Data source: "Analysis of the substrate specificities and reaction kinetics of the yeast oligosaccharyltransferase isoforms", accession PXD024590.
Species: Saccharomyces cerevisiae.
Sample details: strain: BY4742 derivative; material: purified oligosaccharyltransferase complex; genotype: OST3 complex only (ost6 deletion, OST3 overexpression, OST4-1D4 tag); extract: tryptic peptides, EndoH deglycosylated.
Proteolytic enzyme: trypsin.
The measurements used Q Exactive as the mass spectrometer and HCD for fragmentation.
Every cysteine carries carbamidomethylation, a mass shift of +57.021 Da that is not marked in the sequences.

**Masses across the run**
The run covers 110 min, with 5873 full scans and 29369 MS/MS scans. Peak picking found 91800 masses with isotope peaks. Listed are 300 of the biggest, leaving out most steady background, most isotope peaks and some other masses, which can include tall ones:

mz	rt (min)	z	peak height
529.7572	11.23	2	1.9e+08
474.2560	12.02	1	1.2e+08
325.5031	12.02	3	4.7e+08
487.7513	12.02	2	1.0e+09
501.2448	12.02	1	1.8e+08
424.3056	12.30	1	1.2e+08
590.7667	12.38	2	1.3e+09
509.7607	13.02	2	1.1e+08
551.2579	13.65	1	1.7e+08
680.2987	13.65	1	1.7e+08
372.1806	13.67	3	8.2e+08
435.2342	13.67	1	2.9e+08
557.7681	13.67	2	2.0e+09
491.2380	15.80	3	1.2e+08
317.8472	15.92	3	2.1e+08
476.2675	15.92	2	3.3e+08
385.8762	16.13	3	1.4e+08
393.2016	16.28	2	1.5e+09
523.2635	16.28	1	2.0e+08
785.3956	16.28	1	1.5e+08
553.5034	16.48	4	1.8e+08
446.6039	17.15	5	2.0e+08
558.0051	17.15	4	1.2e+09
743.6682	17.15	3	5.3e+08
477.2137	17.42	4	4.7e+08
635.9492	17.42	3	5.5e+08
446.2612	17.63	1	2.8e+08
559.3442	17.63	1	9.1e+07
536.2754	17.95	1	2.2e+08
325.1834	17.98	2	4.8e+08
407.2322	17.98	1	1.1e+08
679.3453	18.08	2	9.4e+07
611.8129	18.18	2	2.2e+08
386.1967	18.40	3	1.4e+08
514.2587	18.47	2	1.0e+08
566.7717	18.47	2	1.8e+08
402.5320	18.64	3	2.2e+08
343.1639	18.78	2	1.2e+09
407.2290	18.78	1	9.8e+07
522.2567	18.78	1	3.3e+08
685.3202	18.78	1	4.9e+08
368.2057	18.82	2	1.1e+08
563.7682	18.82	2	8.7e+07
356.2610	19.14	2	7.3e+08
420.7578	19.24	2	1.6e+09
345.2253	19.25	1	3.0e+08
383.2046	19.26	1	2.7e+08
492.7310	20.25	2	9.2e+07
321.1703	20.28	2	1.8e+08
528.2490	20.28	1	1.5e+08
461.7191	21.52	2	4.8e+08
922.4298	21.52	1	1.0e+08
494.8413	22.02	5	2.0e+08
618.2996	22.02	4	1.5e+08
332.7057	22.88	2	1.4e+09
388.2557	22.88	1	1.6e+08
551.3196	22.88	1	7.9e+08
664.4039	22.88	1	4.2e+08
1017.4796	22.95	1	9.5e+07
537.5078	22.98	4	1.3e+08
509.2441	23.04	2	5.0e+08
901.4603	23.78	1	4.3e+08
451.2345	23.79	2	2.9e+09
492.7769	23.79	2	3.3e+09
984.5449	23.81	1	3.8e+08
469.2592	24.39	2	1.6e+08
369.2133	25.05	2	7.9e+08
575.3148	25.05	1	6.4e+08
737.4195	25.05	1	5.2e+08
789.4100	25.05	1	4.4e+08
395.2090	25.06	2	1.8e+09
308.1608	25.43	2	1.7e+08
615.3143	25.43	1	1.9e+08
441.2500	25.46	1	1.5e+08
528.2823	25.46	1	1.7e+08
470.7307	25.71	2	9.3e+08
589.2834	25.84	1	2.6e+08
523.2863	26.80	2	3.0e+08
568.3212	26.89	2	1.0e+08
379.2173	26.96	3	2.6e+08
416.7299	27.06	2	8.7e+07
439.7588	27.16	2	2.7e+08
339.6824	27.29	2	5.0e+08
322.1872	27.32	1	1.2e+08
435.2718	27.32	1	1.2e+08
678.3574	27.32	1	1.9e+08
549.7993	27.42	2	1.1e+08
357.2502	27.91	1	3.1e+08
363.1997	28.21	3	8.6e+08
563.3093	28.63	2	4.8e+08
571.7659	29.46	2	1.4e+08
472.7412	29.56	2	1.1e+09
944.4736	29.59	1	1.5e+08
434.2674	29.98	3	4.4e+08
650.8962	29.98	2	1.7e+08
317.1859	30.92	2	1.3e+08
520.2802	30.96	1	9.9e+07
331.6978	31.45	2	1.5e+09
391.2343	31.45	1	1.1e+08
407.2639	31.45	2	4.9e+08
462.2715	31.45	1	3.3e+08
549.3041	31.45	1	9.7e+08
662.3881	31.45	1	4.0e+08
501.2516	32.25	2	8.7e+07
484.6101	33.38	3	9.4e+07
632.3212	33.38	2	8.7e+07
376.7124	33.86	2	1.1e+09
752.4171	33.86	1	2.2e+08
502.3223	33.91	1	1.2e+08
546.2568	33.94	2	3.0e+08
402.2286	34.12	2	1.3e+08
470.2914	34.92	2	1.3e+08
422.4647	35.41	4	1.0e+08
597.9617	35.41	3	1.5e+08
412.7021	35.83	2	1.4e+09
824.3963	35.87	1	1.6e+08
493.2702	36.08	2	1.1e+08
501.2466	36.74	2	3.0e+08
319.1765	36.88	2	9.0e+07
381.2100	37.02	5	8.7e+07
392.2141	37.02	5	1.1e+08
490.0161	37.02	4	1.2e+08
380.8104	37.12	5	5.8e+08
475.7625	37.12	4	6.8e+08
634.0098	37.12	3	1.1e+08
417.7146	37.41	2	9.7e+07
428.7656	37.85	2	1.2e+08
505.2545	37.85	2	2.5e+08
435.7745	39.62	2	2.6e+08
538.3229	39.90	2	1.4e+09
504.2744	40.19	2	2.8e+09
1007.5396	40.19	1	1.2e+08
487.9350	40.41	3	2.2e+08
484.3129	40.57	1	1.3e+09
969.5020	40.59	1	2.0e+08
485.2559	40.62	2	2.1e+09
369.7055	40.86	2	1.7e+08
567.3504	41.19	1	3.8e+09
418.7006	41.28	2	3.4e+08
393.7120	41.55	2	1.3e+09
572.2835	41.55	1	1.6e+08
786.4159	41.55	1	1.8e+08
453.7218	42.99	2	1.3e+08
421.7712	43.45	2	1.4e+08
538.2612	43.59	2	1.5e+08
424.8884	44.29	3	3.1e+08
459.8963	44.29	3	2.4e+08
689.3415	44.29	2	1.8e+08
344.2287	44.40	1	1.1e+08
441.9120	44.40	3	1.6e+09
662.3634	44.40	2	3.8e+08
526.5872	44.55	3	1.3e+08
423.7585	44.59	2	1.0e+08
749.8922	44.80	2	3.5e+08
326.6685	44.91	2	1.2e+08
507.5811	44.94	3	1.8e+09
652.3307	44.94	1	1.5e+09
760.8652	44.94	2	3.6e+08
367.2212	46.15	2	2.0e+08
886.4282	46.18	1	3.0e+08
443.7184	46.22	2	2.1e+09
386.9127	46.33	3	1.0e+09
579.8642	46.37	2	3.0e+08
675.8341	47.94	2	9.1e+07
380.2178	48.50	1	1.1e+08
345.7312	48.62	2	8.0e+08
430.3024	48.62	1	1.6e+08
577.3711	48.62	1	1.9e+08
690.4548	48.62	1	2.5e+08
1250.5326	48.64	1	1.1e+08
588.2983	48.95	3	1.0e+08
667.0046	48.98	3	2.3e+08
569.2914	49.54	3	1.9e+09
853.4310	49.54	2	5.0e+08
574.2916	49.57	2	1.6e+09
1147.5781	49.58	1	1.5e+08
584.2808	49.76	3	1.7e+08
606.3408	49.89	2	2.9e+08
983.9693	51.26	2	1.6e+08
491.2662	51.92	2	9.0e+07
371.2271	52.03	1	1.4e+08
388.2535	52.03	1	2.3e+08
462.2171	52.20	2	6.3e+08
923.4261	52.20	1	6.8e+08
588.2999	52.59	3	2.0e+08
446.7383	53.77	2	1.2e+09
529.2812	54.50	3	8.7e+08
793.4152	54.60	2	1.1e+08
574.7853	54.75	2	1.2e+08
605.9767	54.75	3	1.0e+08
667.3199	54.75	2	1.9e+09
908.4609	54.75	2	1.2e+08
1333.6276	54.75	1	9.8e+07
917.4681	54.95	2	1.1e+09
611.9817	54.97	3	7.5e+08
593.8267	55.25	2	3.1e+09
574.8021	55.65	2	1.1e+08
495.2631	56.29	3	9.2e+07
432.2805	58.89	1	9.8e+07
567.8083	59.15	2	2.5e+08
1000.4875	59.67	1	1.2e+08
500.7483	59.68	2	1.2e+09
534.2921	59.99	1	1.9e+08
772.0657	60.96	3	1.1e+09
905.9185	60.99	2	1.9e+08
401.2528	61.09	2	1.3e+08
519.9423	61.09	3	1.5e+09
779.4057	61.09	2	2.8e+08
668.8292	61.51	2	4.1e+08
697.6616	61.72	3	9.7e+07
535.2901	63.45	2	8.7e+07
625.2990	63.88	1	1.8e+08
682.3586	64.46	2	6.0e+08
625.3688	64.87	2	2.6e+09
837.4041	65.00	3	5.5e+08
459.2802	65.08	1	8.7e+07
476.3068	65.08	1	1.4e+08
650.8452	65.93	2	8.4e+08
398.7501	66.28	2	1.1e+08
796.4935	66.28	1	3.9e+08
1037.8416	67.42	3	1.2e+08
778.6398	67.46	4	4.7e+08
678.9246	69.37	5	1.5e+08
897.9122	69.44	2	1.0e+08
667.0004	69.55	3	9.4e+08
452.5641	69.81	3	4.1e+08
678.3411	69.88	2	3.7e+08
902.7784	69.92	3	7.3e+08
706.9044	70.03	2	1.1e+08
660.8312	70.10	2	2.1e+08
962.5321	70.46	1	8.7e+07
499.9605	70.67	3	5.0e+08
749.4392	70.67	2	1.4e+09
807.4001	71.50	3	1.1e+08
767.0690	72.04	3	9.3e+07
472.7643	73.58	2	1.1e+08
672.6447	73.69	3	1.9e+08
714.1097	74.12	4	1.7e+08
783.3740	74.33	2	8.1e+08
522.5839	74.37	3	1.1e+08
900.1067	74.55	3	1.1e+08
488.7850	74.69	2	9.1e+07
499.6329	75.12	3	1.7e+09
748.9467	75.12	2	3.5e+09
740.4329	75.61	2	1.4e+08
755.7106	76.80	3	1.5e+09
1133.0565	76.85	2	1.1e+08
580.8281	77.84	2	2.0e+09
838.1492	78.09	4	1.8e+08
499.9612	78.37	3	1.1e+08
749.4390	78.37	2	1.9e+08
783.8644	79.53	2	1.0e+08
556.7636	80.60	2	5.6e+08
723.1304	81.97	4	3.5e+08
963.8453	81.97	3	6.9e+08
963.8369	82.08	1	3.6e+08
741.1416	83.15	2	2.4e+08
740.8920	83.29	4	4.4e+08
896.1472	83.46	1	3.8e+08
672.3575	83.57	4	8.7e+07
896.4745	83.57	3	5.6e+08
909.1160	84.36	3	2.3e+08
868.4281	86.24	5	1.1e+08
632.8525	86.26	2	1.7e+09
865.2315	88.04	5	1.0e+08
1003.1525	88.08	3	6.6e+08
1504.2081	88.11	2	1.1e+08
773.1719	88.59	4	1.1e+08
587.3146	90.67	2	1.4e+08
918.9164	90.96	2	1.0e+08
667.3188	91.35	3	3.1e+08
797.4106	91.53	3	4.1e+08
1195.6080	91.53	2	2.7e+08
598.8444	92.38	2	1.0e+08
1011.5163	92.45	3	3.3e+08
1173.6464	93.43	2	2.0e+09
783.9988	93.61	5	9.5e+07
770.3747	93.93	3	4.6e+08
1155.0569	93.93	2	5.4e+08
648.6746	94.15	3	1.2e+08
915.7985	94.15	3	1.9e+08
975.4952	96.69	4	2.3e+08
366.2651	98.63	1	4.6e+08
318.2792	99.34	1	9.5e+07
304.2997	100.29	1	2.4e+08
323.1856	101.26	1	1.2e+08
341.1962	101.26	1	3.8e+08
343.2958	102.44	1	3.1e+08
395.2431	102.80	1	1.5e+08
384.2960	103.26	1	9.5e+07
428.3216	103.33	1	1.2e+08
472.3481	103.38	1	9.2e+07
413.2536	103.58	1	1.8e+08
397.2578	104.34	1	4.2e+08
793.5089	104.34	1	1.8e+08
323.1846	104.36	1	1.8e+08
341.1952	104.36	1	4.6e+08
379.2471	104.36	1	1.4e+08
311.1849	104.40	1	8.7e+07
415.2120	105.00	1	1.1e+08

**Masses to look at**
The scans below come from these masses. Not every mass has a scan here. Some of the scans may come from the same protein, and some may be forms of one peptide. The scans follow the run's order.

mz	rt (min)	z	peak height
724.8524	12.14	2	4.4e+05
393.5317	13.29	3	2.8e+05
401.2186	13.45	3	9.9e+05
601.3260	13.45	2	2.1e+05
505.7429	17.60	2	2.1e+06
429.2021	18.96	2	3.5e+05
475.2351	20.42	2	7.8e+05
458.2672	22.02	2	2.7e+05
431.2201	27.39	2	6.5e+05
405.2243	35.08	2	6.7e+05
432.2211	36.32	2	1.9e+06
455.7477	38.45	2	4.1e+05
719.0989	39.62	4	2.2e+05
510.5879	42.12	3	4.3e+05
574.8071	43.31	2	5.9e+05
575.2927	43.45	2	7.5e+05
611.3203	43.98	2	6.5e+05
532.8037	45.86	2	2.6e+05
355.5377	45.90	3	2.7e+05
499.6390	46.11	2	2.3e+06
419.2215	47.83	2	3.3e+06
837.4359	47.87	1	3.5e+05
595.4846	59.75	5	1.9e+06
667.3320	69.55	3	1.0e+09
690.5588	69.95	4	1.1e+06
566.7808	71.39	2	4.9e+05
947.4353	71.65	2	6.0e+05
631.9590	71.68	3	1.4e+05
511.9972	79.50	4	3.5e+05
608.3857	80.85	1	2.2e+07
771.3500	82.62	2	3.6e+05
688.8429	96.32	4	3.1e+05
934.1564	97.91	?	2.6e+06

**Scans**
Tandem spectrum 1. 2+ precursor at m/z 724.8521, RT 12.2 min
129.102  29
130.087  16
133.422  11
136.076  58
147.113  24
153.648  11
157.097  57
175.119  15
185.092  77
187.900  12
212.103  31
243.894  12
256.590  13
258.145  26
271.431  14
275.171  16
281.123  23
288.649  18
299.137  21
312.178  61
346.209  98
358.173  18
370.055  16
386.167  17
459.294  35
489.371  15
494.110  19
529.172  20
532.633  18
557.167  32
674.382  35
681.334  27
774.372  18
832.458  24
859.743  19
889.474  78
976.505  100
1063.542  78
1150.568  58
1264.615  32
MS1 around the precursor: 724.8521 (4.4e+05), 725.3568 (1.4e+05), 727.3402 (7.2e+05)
Suggested sequence: SPNSSSGGTTNIAQK
Confidence: 0.99
Next best: none
Annotation: {"129.102": "y1-H2O", "130.087": "y1-NH3", "147.113": "y1", "157.097": "a2", "185.092": "b2", "212.103": "int PN", "258.145": "y2-NH3", "275.171": "y2", "281.123": "b3-H2O", "299.137": "b3", "346.209": "y3", "358.173": "a4", "386.167": "b4", "459.294": "y4", "674.382": "y6", "681.334": "y14 2+", "832.458": "y8", "889.474": "y9", "976.505": "y10", "1063.542": "y11", "1150.568": "y12", "1264.615": "y13"}

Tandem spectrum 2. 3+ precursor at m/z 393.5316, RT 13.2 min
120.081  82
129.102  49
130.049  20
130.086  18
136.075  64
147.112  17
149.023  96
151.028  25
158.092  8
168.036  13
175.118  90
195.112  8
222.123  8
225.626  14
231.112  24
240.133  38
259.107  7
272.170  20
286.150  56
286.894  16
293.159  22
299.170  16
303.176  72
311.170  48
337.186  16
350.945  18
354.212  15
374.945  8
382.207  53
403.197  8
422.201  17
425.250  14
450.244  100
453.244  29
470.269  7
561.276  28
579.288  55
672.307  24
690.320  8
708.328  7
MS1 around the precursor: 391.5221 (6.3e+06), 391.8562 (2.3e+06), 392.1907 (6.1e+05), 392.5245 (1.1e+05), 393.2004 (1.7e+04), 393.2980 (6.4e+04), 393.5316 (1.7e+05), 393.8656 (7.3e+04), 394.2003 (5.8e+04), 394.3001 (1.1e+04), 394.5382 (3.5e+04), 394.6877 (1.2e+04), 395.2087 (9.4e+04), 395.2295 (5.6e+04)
Suggested sequence: EKAAAEEFQR
Confidence: 0.99
Next best: none
Annotation: {"120.081": "imm. F", "158.092": "y1-NH3", "175.118": "y1", "225.626": "y3 2+", "240.133": "b2-H2O", "286.150": "y2-NH3", "303.176": "y2", "311.170": "b3-H2O", "382.207": "b4-H2O", "450.244": "y3", "453.244": "b5-H2O", "561.276": "y4-H2O", "579.288": "y4", "690.320": "y5-H2O", "708.328": "y5"}

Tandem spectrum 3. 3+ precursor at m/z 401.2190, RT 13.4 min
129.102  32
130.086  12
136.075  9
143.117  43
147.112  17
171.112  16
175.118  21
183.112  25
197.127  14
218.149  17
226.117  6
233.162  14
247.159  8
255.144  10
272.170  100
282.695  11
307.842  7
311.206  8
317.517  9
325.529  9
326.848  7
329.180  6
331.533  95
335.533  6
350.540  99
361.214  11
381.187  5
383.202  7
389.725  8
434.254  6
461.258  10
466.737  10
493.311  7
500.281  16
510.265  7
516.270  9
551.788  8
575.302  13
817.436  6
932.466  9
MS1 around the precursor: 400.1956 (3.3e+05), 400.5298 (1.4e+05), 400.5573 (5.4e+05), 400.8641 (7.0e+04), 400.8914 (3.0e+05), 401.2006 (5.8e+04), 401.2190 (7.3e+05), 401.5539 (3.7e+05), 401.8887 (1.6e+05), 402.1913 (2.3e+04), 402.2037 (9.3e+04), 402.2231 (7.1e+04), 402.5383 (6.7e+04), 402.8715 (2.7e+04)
Suggested sequence: VAVDNKVEEAK
Confidence: 0.99
Next best: none
Annotation: {"129.102": "y1-H2O", "130.086": "y1-NH3", "143.117": "a2", "147.112": "y1", "171.112": "b2", "218.149": "y2", "329.180": "y3-H2O", "466.737": "y8 2+", "516.270": "y9 2+", "551.788": "y10 2+", "575.302": "y5", "817.436": "y7", "932.466": "y8"}

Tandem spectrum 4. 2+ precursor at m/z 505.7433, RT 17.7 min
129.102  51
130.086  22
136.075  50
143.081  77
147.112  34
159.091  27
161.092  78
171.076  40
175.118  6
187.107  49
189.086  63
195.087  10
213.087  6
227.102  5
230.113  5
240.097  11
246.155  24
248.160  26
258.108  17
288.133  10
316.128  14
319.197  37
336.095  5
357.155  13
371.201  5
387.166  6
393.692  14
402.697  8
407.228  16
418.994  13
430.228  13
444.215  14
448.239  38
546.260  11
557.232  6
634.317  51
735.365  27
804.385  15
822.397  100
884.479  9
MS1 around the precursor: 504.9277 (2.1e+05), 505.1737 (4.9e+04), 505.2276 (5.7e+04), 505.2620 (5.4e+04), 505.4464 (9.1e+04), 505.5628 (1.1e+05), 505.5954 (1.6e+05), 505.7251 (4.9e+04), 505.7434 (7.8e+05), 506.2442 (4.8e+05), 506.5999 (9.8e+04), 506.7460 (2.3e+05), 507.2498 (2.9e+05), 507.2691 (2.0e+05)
Suggested sequence: STSTWEATK
Confidence: 0.99
Next best: none
Annotation: {"129.102": "y1-H2O", "130.086": "y1-NH3", "147.112": "y1", "159.091": "imm. W", "161.092": "a2", "171.076": "b2-H2O", "189.086": "b2", "248.160": "y2", "258.108": "b3-H2O", "288.133": "int TW", "316.128": "int WE", "319.197": "y3", "387.166": "int WEA", "402.697": "y7-H2O 2+", "430.228": "y4-H2O", "448.239": "y4", "634.317": "y5", "735.365": "y6", "804.385": "y7-H2O", "822.397": "y7"}

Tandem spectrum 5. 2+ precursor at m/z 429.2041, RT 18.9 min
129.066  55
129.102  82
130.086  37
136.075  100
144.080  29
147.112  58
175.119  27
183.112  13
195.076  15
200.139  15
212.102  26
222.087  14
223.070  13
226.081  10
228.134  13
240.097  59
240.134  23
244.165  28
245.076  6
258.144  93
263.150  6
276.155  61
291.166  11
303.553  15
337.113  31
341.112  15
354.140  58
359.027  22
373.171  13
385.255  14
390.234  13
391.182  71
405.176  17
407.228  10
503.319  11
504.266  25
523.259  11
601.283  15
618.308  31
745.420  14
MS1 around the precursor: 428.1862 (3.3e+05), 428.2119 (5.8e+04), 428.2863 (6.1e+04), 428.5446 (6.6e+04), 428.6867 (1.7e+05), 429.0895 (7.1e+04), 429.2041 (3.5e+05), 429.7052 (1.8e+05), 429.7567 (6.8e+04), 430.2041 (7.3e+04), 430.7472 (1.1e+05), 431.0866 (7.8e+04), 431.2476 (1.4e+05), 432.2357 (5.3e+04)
Suggested sequence: [Gln->pyro-Glu]-QQNLDEK
Confidence: 0.99
Next best: none
Annotation: {"129.102": "y1-H2O", "130.086": "y1-NH3", "147.112": "y1", "212.102": "a2", "222.087": "b2-H2O", "223.070": "b2-NH3", "240.097": "b2", "245.076": "int DE", "258.144": "y2-H2O", "276.155": "y2", "337.113": "b3-NH3", "354.140": "b3", "373.171": "y3-H2O", "391.182": "y3", "504.266": "y4", "601.283": "y5-NH3", "618.308": "y5"}
Another precursor seems to contribute: INQLVGSK, charge 2, m/z 429.76; its peaks: b2 228.134, y3 291.166, y4 390.234, y5 503.319, y7 745.420

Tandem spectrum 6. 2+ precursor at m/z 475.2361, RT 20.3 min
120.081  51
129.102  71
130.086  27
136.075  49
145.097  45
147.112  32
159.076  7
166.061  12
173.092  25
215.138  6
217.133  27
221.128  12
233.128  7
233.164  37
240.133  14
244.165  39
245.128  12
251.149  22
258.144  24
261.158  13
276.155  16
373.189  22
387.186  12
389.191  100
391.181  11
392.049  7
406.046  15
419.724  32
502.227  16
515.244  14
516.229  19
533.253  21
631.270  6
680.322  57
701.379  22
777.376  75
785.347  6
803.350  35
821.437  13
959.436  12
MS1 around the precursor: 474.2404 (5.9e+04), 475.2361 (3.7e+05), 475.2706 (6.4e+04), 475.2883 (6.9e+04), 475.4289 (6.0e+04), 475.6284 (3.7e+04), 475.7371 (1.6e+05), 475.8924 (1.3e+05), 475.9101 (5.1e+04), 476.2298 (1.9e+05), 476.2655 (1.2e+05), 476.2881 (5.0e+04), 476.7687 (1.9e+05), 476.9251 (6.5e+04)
Suggested sequence: ATPFQEEK
Confidence: 0.99
Next best: none
Annotation: {"120.081": "imm. F", "129.102": "y1-H2O", "130.086": "y1-NH3", "145.097": "a2", "147.112": "y1", "173.092": "b2", "217.133": "int PF-CO", "245.128": "int PF", "258.144": "y2-H2O", "276.155": "y2", "387.186": "y3-H2O", "389.191": "y6 2+", "502.227": "int PFQE", "515.244": "y4-H2O", "516.229": "y4-NH3", "533.253": "y4", "631.270": "int PFQEE", "680.322": "y5", "777.376": "y6", "785.347": "b7-H2O", "803.350": "b7"}

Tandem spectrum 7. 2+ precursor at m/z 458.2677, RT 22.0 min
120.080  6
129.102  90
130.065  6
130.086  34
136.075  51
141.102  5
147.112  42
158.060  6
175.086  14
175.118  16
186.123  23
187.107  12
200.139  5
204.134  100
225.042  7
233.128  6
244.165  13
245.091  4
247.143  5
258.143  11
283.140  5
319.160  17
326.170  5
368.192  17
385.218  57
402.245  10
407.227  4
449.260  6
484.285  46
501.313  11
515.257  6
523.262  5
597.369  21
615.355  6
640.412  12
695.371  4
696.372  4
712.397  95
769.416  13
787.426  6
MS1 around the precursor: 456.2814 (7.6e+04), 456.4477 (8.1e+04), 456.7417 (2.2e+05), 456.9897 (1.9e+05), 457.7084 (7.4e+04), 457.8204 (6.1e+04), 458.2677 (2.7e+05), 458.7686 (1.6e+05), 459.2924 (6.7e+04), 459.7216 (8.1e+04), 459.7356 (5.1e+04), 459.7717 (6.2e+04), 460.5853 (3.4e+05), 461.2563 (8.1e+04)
Suggested sequence: RLDVIDGK
Confidence: 0.99
Next best: none
Annotation: {"129.102": "y1-H2O", "130.086": "y1-NH3", "147.112": "y1", "186.123": "y2-H2O", "187.107": "y2-NH3", "204.134": "y2", "319.160": "y3", "368.192": "b3-NH3", "385.218": "b3", "449.260": "prec-H2O 2+", "484.285": "b4", "597.369": "b5", "695.371": "b6-NH3", "712.397": "b6", "769.416": "b7"}

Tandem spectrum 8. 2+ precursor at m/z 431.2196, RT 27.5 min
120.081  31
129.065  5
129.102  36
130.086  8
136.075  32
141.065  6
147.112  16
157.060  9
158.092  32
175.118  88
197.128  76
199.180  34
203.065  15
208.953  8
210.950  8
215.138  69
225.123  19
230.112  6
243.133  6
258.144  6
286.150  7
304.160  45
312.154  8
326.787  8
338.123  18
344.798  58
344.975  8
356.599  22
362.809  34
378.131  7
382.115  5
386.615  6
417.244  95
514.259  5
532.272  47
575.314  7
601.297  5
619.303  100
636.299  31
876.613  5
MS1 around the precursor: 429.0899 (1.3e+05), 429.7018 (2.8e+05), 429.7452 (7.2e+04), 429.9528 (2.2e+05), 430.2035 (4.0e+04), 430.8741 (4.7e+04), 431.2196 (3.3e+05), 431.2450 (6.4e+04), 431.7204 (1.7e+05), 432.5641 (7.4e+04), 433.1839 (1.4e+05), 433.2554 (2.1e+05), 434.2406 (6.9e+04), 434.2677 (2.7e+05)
Suggested sequence: ELSDLER
Confidence: 0.98
Next best: none
Annotation: {"158.092": "y1-NH3", "175.118": "y1", "203.065": "int SD", "215.138": "a2", "225.123": "b2-H2O", "243.133": "b2", "286.150": "y2-H2O", "304.160": "y2", "312.154": "b3-H2O", "417.244": "y3", "514.259": "y4-H2O", "532.272": "y4", "601.297": "y5-H2O", "619.303": "y5"}

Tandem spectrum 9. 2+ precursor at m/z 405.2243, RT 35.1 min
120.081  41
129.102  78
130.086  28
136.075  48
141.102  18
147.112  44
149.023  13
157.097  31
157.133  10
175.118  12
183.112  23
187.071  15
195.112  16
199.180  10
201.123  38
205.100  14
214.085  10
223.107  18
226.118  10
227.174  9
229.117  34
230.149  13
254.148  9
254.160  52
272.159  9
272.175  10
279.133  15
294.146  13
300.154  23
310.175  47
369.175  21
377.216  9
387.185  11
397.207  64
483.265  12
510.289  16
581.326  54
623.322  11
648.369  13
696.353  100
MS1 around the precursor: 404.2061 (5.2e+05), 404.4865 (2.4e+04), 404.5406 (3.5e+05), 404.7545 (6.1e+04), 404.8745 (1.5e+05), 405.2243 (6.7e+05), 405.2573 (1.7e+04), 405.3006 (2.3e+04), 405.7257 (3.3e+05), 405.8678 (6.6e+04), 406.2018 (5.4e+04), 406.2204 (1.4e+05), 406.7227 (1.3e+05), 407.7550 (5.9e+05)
Suggested sequence: IDALSYK
Confidence: 0.99
Next best: none
Annotation: {"129.102": "y1-H2O", "130.086": "y1-NH3", "136.075": "imm. Y", "147.112": "y1", "187.071": "int DA", "201.123": "a2", "229.117": "b2", "272.159": "a3", "300.154": "b3", "310.175": "y2", "387.185": "int DALS", "397.207": "y3", "510.289": "y4", "581.326": "y5", "696.353": "y6"}

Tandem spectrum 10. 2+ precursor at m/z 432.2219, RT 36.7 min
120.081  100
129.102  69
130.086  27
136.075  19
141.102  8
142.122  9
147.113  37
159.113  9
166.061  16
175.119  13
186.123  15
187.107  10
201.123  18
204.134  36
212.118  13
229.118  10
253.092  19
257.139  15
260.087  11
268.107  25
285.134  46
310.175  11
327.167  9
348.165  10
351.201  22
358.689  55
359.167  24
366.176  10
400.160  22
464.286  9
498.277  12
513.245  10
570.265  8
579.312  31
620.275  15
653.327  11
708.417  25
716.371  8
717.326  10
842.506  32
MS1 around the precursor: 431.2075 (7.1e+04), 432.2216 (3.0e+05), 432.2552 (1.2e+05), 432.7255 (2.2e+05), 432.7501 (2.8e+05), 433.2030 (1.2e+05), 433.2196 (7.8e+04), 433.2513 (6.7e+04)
Suggested sequence: FHDLFGK
Confidence: 0.90
Next best: none
Annotation: {"120.081": "imm. F", "129.102": "y1-H2O", "130.086": "y1-NH3", "147.113": "y1", "186.123": "y2-H2O", "187.107": "y2-NH3", "201.123": "int DL-CO", "204.134": "y2", "229.118": "int DL", "253.092": "int HD", "257.139": "a2", "285.134": "b2", "351.201": "y3", "358.689": "y6 2+", "359.167": "b6 2+", "366.176": "int HDL", "400.160": "b3", "464.286": "y4", "513.245": "b4", "579.312": "y5", "716.371": "y6"}

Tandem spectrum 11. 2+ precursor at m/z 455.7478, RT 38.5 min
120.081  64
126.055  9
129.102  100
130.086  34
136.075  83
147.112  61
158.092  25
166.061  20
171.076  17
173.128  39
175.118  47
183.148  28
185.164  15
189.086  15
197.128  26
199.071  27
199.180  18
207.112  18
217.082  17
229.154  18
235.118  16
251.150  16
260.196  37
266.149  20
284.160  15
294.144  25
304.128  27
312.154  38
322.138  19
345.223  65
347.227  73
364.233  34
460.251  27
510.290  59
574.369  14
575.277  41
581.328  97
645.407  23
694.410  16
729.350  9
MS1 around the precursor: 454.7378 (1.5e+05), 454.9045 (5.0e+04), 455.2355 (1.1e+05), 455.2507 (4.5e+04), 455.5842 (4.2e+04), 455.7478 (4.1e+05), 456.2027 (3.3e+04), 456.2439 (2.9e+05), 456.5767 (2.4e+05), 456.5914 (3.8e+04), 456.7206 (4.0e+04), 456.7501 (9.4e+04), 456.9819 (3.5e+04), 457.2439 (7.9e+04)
Suggested sequence: ESIAYSLK
Confidence: 0.99
Next best: none
Annotation: {"129.102": "y1-H2O", "130.086": "y1-NH3", "136.075": "imm. Y", "147.112": "y1", "189.086": "a2", "199.071": "b2-H2O", "217.082": "b2", "260.196": "y2", "304.128": "int AYS-H2O", "312.154": "b3-H2O", "322.138": "int AYS", "347.227": "y3", "510.290": "y4", "581.328": "y5", "694.410": "y6"}

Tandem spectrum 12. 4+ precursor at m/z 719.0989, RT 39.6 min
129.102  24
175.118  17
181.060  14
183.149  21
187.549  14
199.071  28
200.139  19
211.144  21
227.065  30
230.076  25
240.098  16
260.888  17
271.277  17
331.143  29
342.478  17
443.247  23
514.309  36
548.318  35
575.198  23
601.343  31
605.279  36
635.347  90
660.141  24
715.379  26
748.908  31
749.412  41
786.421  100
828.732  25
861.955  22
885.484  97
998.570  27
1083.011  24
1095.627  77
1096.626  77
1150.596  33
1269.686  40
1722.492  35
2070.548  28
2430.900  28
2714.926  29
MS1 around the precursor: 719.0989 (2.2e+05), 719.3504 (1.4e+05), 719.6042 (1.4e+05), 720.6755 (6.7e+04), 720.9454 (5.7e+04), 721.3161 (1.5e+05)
Suggested sequence: EDDNTPAGHAGNPTNISSPIVANSPNKR
Confidence: 0.90
Next best: none
Annotation: {"175.118": "y1", "183.149": "int PI-CO", "211.144": "int PI", "227.065": "b2-H2O", "230.076": "int DN", "443.247": "y8 2+", "514.309": "y4", "548.318": "y10 2+", "575.198": "b5", "601.343": "y5", "635.347": "y12 2+", "715.379": "y6", "748.908": "y14 2+", "749.412": "y14 2+ isotope", "786.421": "y7", "885.484": "y8", "998.570": "y9", "1095.627": "y10", "1096.626": "y10 isotope", "1269.686": "y12"}

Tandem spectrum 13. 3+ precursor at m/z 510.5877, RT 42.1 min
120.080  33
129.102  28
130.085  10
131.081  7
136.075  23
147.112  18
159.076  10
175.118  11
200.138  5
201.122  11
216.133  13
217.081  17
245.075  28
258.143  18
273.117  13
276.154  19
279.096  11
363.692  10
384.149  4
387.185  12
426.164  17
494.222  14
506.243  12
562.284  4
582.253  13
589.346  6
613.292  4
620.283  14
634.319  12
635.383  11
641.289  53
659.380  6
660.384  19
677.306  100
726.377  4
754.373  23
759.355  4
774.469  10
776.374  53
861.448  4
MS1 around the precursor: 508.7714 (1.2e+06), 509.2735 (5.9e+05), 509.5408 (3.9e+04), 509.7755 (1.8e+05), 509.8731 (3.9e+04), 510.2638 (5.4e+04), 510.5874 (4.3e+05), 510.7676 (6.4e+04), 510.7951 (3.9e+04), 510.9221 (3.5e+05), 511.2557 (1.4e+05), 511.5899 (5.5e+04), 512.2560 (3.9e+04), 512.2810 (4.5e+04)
Suggested sequence: SKYDFIVGNTEEK
Confidence: 0.99
Next best: none
Annotation: {"120.080": "imm. F", "129.102": "y1-H2O", "130.085": "y1-NH3", "136.075": "imm. Y", "147.112": "y1", "216.133": "b2", "258.143": "y2-H2O", "273.117": "int GNT", "276.154": "y2", "279.096": "int YD", "387.185": "y3-H2O", "426.164": "int YDF", "494.222": "b4", "506.243": "y4", "613.292": "a5", "620.283": "y5", "641.289": "b5", "677.306": "y6", "726.377": "a6", "754.373": "b6", "776.374": "y7"}

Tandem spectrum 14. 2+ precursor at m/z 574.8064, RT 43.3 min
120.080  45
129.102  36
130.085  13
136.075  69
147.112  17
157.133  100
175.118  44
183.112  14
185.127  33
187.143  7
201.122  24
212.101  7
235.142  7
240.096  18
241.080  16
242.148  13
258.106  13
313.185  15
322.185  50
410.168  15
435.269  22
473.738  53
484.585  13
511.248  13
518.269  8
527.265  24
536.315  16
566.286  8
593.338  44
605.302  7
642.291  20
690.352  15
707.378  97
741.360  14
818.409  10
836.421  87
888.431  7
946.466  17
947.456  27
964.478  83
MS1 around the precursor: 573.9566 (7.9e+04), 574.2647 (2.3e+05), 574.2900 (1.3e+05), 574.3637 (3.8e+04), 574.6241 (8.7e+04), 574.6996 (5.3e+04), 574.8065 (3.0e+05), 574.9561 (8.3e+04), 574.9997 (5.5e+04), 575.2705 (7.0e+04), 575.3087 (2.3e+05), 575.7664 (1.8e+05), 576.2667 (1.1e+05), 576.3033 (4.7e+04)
Suggested sequence: ALQENGTIFR
Confidence: 0.99
Next best: none
Annotation: {"120.080": "imm. F", "157.133": "a2", "175.118": "y1", "185.127": "b2", "240.096": "int QE-H2O", "242.148": "int LQ", "258.106": "int QE", "313.185": "b3", "322.185": "y2", "435.269": "y3", "473.738": "y8-H2O 2+", "536.315": "y4", "566.286": "prec-NH3 2+", "593.338": "y5", "690.352": "y6-NH3", "707.378": "y6", "818.409": "y7-H2O", "836.421": "y7", "946.466": "y8-H2O", "947.456": "y8-NH3", "964.478": "y8"}

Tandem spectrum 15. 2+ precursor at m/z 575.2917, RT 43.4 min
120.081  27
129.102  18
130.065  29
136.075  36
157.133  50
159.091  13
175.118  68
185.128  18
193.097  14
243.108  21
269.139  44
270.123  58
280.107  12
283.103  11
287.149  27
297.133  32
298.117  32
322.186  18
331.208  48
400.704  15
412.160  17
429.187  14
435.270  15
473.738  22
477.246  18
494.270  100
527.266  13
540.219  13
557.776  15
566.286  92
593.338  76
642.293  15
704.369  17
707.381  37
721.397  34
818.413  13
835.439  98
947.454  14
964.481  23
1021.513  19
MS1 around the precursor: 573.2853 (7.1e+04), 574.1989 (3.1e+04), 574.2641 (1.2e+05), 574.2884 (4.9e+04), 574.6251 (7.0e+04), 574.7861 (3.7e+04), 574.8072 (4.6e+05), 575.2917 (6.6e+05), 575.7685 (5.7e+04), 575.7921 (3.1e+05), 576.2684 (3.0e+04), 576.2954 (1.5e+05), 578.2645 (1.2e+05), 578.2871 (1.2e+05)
Suggested sequence: QWNQVYGVR
Confidence: 0.99
Next best: none
Annotation: {"136.075": "imm. Y", "159.091": "imm. W", "175.118": "y1", "243.108": "int NQ", "287.149": "a2", "297.133": "b2-H2O", "298.117": "b2-NH3", "331.208": "y3", "412.160": "b3-NH3", "429.187": "b3", "477.246": "y4-NH3", "494.270": "y4", "540.219": "b4-NH3", "566.286": "prec-H2O 2+", "593.338": "y5", "704.369": "y6-NH3", "721.397": "y6", "818.413": "y7-NH3", "835.439": "y7", "1021.513": "y8"}

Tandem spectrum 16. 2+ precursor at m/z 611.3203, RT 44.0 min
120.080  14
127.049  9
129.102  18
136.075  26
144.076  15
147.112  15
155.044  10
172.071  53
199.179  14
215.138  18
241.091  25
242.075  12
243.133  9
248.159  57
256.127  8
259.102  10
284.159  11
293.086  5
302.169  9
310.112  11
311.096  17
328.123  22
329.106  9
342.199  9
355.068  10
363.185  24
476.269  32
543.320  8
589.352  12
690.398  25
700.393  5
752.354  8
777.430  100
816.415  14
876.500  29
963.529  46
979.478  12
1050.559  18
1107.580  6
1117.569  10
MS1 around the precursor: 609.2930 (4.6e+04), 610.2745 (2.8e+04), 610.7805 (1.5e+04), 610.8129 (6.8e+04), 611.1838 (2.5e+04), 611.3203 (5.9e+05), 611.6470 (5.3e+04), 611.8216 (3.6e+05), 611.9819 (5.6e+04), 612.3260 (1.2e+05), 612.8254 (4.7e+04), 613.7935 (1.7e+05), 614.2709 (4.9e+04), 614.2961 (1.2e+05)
Suggested sequence: NGSSVSTILDTK
Confidence: 0.99
Next best: none
Annotation: {"129.102": "y1-H2O", "144.076": "a2", "147.112": "y1", "155.044": "b2-NH3", "172.071": "b2", "215.138": "int TI", "241.091": "b3-H2O", "242.075": "b3-NH3", "248.159": "y2", "259.102": "b3", "284.159": "int STI-H2O", "302.169": "int STI", "328.123": "b4-H2O", "329.106": "b4-NH3", "342.199": "int ILD", "363.185": "y3", "476.269": "y4", "589.352": "y5", "690.398": "y6", "777.430": "y7", "876.500": "y8", "963.529": "y9", "1050.559": "y10", "1107.580": "y11"}

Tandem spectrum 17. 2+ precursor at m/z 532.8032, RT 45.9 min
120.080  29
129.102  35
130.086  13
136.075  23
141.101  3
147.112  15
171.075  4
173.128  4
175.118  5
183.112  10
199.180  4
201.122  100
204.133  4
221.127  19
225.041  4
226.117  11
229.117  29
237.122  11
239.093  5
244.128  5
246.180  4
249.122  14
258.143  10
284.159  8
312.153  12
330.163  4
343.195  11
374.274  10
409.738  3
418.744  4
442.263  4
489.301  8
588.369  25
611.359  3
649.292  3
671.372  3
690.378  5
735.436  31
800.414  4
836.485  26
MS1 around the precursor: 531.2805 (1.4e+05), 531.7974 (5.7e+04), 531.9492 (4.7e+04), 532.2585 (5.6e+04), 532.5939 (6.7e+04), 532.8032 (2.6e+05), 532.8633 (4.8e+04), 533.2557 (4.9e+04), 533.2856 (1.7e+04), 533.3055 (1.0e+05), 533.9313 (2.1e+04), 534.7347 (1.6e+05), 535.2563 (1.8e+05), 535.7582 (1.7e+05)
Suggested sequence: DLTFVDKVK
Confidence: 0.99
Next best: none
Annotation: {"120.080": "imm. F", "129.102": "y1-H2O", "130.086": "y1-NH3", "147.112": "y1", "201.122": "a2", "221.127": "int TF-CO", "229.117": "b2", "244.128": "int DK", "246.180": "y2", "249.122": "int TF", "312.153": "b3-H2O", "330.163": "b3", "343.195": "int VDK", "374.274": "y3", "409.738": "y7-H2O 2+", "418.744": "y7 2+", "442.263": "int VDKV", "489.301": "y4", "588.369": "y5", "735.436": "y6", "836.485": "y7"}

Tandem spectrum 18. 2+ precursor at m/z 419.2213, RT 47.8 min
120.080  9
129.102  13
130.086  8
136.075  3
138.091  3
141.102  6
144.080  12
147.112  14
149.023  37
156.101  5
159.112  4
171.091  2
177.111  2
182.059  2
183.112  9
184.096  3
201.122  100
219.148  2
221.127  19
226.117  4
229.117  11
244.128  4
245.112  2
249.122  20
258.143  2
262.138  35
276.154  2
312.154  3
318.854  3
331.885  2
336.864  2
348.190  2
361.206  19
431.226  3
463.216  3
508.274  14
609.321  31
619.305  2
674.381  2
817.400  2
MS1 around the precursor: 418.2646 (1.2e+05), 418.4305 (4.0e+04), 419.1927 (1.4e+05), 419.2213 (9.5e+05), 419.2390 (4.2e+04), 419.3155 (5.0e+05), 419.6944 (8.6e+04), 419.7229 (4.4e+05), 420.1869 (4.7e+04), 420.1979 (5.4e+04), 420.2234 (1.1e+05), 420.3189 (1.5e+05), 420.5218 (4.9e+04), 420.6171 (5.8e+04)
Compared with scan 17, the neutral mass is about 227.16 Da lighter. The peaks in common include scan 17's b2 and y1. Moved by the same mass: scan 17's y4 to 262.138 (y2 here), y5 to 361.206 (y3 here), y6 to 508.274 (y4 here), y7 to 609.321 (y5 here).
Suggested sequence: DLTFVDK
Confidence: 0.99
Next best: none
Annotation: {"120.080": "imm. F", "129.102": "y1-H2O", "130.086": "y1-NH3", "147.112": "y1", "201.122": "a2", "221.127": "int TF-CO", "229.117": "b2", "244.128": "y2-H2O", "245.112": "y2-NH3", "249.122": "int TF", "262.138": "y2", "312.154": "b3-H2O", "348.190": "int TFV", "361.206": "y3", "463.216": "int TFVD", "508.274": "y4", "609.321": "y5"}

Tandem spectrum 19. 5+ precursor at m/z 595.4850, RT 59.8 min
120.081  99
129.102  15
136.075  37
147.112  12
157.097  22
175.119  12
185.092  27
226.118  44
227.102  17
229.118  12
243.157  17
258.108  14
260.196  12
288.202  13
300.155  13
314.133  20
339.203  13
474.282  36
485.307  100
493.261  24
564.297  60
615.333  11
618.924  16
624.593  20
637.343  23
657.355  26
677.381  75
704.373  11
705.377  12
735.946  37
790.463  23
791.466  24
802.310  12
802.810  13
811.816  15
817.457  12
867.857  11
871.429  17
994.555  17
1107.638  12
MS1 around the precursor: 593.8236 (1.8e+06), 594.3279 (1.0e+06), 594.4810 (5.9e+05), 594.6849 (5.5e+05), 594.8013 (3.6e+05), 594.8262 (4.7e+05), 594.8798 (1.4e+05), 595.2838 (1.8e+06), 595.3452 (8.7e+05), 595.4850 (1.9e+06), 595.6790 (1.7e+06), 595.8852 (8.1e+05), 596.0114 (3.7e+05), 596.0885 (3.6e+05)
Suggested sequence: EQWHGSHASAGNDEDIHILAFGDPQIK isolated at M+1
Confidence: 0.90
Next best: none
Annotation: {"120.081": "imm. F", "129.102": "y1-H2O", "147.112": "y1", "243.157": "y4 2+", "258.108": "b2", "260.196": "y2", "339.203": "int PQI", "485.307": "y4", "624.593": "b17 3+", "657.355": "y6", "802.310": "b15-H2O 2+", "802.810": "b15-H2O 2+ isotope", "867.857": "b16 2+"}

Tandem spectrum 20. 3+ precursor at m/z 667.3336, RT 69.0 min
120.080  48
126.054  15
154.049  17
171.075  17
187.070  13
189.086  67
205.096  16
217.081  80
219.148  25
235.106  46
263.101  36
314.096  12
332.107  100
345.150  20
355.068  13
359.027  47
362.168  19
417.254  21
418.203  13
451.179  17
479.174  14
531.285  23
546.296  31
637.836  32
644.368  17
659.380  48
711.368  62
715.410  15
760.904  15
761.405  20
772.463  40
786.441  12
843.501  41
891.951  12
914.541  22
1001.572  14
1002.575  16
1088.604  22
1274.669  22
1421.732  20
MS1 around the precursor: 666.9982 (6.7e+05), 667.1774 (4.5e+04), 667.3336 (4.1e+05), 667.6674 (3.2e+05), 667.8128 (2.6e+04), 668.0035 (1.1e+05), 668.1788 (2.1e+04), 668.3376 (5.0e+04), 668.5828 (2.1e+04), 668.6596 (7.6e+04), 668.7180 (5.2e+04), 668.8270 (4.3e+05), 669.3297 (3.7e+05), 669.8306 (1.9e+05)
Suggested sequence: unassigned

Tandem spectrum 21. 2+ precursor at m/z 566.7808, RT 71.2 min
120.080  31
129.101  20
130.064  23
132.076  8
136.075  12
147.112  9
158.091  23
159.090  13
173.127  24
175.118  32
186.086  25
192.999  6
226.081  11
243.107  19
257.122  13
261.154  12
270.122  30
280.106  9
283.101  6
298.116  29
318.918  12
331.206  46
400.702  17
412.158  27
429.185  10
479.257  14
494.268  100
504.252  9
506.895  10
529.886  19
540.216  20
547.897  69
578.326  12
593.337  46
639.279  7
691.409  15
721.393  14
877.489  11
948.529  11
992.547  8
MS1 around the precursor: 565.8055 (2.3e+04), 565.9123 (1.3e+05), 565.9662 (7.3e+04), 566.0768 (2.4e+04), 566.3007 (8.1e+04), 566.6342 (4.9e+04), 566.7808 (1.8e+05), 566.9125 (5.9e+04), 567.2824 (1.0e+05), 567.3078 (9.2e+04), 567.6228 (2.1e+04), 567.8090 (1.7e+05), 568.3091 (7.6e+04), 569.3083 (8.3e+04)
Compared with scan 15, this peptide measures about 17.02 Da lighter. The peaks in common include scan 15's y1, y3, y4, y5 and y6. Shifted by that mass: scan 15's b3 to 412.158.
Suggested sequence: [Gln->pyro-Glu]-QWNQVYGVR
Confidence: 0.99
Next best: none
Annotation: {"136.075": "imm. Y", "158.091": "y1-NH3", "159.090": "imm. W", "175.118": "y1", "243.107": "int NQ", "270.122": "a2", "280.106": "b2-H2O", "298.116": "b2", "331.206": "y3", "412.158": "b3", "429.185": "int WNQ", "494.268": "y4", "540.216": "b4", "593.337": "y5", "639.279": "b5", "721.393": "y6"}

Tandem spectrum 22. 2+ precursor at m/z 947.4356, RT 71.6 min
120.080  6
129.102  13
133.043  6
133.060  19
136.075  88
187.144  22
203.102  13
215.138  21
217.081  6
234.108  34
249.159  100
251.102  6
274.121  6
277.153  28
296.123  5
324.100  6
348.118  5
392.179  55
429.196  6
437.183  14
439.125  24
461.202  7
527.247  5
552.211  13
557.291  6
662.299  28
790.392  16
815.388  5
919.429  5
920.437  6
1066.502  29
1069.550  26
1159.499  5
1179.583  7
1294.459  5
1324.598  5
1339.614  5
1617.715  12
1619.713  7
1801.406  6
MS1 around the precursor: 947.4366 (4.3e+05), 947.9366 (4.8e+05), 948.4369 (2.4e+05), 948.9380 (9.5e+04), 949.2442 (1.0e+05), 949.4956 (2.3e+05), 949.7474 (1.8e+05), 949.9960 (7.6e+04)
Suggested sequence: YIDYCLFEKPTETTN
Confidence: 0.99
Next best: none
Annotation: {"120.080": "imm. F", "133.043": "imm. C(cam)", "133.060": "y1", "136.075": "imm. Y", "203.102": "int TT", "217.081": "y2-NH3", "234.108": "y2", "249.159": "a2", "274.121": "int CL", "277.153": "b2", "324.100": "int YC", "392.179": "b3", "429.196": "int PTET", "437.183": "int YCL", "439.125": "int DYC", "552.211": "int IDYC", "662.299": "y6", "790.392": "y7", "919.429": "y8", "1066.502": "y9", "1179.583": "y10", "1339.614": "y11", "1617.715": "y13"}

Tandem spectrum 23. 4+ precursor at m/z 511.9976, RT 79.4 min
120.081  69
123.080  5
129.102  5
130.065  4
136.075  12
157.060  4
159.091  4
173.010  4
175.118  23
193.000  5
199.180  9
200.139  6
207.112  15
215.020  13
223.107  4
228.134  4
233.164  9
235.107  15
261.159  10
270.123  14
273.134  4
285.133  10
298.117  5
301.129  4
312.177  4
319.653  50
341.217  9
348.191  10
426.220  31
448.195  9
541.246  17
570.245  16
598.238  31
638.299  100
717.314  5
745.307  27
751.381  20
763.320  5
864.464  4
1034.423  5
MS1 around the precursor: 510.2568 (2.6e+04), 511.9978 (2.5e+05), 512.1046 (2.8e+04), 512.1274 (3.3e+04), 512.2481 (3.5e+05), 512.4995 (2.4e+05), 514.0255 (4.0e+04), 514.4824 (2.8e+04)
Suggested sequence: EWYHFPSSFLLPDNHR
Confidence: 0.99
Next best: none
Annotation: {"120.081": "imm. F", "136.075": "imm. Y", "159.091": "imm. W", "175.118": "y1", "207.112": "int SF-CO", "233.164": "int FL-CO", "235.107": "int SF", "261.159": "int FL", "273.134": "int YH-CO", "285.133": "int HF", "298.117": "b2-H2O", "301.129": "int YH", "312.177": "y2", "319.653": "y5 2+", "348.191": "int SFL", "426.220": "y3", "448.195": "int YHF", "541.246": "y4", "598.238": "b4-H2O", "638.299": "y5", "745.307": "b5-H2O", "751.381": "y6", "763.320": "b5", "864.464": "y7"}

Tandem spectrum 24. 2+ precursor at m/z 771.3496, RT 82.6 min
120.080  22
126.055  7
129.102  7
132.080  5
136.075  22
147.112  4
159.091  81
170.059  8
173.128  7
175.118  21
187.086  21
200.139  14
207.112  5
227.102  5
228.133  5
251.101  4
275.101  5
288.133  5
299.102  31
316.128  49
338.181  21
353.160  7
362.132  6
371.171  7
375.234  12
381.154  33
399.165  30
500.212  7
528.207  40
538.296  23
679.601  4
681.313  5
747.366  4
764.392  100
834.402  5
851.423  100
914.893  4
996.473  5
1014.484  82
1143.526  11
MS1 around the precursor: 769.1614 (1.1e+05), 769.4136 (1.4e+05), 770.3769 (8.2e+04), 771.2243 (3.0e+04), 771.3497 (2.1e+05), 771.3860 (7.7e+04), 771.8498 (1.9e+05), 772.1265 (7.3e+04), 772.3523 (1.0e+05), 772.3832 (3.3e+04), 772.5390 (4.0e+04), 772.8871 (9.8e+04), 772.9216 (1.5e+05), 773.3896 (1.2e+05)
Suggested sequence: [Gln->pyro-Glu]-QTWEYSPEYSIR
Confidence: 0.99
Next best: none
Annotation: {"136.075": "imm. Y", "159.091": "imm. W", "175.118": "y1", "227.102": "int PE", "251.101": "int YS", "288.133": "int TW", "316.128": "int WE", "371.171": "a3", "375.234": "y3", "381.154": "b3-H2O", "399.165": "b3", "500.212": "a4", "528.207": "b4", "538.296": "y4", "747.366": "y6-NH3", "764.392": "y6", "834.402": "y7-NH3", "851.423": "y7", "996.473": "y8-H2O", "1014.484": "y8", "1143.526": "y9"}

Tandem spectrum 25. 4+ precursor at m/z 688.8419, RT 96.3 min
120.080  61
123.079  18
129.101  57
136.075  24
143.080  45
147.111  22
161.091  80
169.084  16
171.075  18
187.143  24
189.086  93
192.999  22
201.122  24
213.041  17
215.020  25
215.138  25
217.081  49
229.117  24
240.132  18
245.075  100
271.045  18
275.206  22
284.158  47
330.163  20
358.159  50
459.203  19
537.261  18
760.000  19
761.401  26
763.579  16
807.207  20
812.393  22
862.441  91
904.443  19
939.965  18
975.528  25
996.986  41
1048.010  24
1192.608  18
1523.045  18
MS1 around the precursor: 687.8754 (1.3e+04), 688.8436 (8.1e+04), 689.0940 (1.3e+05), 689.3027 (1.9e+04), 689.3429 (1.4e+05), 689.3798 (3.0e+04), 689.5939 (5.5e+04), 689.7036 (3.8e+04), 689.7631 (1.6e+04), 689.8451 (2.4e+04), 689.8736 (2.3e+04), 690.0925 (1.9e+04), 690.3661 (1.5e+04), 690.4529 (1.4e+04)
Suggested sequence: STLDELTNAMEKDLSEITDEIEKK
Confidence: 0.90
Next best: none
Annotation: {"129.101": "y1-H2O", "147.111": "y1", "161.091": "a2", "171.075": "b2-H2O", "189.086": "b2", "275.206": "y2", "284.158": "b3-H2O", "330.163": "int TLD", "358.159": "int LDE", "459.203": "int TLDE", "761.401": "y6", "862.441": "y7", "904.443": "y15 2+", "939.965": "y16 2+", "975.528": "y8", "996.986": "y17 2+"}

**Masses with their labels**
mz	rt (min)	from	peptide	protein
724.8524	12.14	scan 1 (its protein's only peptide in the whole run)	SPNSSSGGTTNIAQK	RGA2 (rests on one peptide)
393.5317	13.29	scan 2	EKAAAEEFQR	SHE10
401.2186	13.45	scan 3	VAVDNKVEEAK	PAN1
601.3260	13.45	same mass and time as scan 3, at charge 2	VAVDNKVEEAK	PAN1
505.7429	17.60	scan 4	STSTWEATK	TED1
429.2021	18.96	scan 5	[Gln->pyro-Glu]-QQNLDEK	TED1
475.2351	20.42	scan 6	ATPFQEEK	PAN1
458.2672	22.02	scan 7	RLDVIDGK	ASM4
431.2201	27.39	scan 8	ELSDLER	UBC4
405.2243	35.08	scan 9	IDALSYK	PAN1
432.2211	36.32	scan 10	FHDLFGK	TED1
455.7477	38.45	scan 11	ESIAYSLK	SSA2 (or a close relative)
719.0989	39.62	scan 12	EDDNTPAGHAGNPTNISSPIVANSPNKR	ASM4
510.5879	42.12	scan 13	SKYDFIVGNTEEK	SHE10
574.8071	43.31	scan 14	ALQENGTIFR	ASM4
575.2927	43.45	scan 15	QWNQVYGVR	ALG9
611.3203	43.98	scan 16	NGSSVSTILDTK	MIC10
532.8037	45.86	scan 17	DLTFVDKVK	TED1
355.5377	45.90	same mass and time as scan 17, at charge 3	DLTFVDKVK	TED1
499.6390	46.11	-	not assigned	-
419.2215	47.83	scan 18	DLTFVDK	TED1
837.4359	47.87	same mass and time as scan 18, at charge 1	DLTFVDK	TED1
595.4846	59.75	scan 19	EQWHGSHASAGNDEDIHILAFGDPQIK isolated at M+1	TED1
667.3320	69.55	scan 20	not assigned	-
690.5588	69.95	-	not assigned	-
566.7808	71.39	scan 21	[Gln->pyro-Glu]-QWNQVYGVR	ALG9
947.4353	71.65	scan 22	YIDYCLFEKPTETTN	ALG9
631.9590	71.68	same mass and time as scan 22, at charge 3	YIDYCLFEKPTETTN	ALG9
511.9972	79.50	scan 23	EWYHFPSSFLLPDNHR	ALG9
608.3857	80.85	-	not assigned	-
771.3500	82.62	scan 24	[Gln->pyro-Glu]-QTWEYSPEYSIR	ALG9
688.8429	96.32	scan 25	STLDELTNAMEKDLSEITDEIEKK	SHE10
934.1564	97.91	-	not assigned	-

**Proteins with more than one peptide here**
- Scans 2, 13 and 25: 3 peptides of Outer spore wall assembly protein SHE10 (SHE10, P53075). These scans cover residues 174-186, 383-406 and 536-545 of its 577 residues.
- Scans 3, 6 and 9: 3 peptides of Actin cytoskeleton-regulatory complex protein PAN1 (PAN1, P32521). These scans cover residues 713-719, 1071-1078 and 1290-1300 of its 1480 residues.
- Scans 4, 5, 10, 17, 18 and 19: 6 peptides of Protein TED1 (TED1, P40533). These scans cover residues 49-57, 65-91, 169-175, 250-256 and 392-400 of its 473 residues.
- Scans 7, 12 and 14: 3 peptides of Nucleoporin ASM4 (ASM4, Q05166). These scans cover residues 369-378 and 441-475 of its 528 residues.
- Scans 15, 21, 22, 23 and 24: 4 peptides of Alpha-1,2-mannosyltransferase ALG9 (ALG9, P53868). These scans cover residues 51-62, 403-418 and 532-555 of its 555 residues.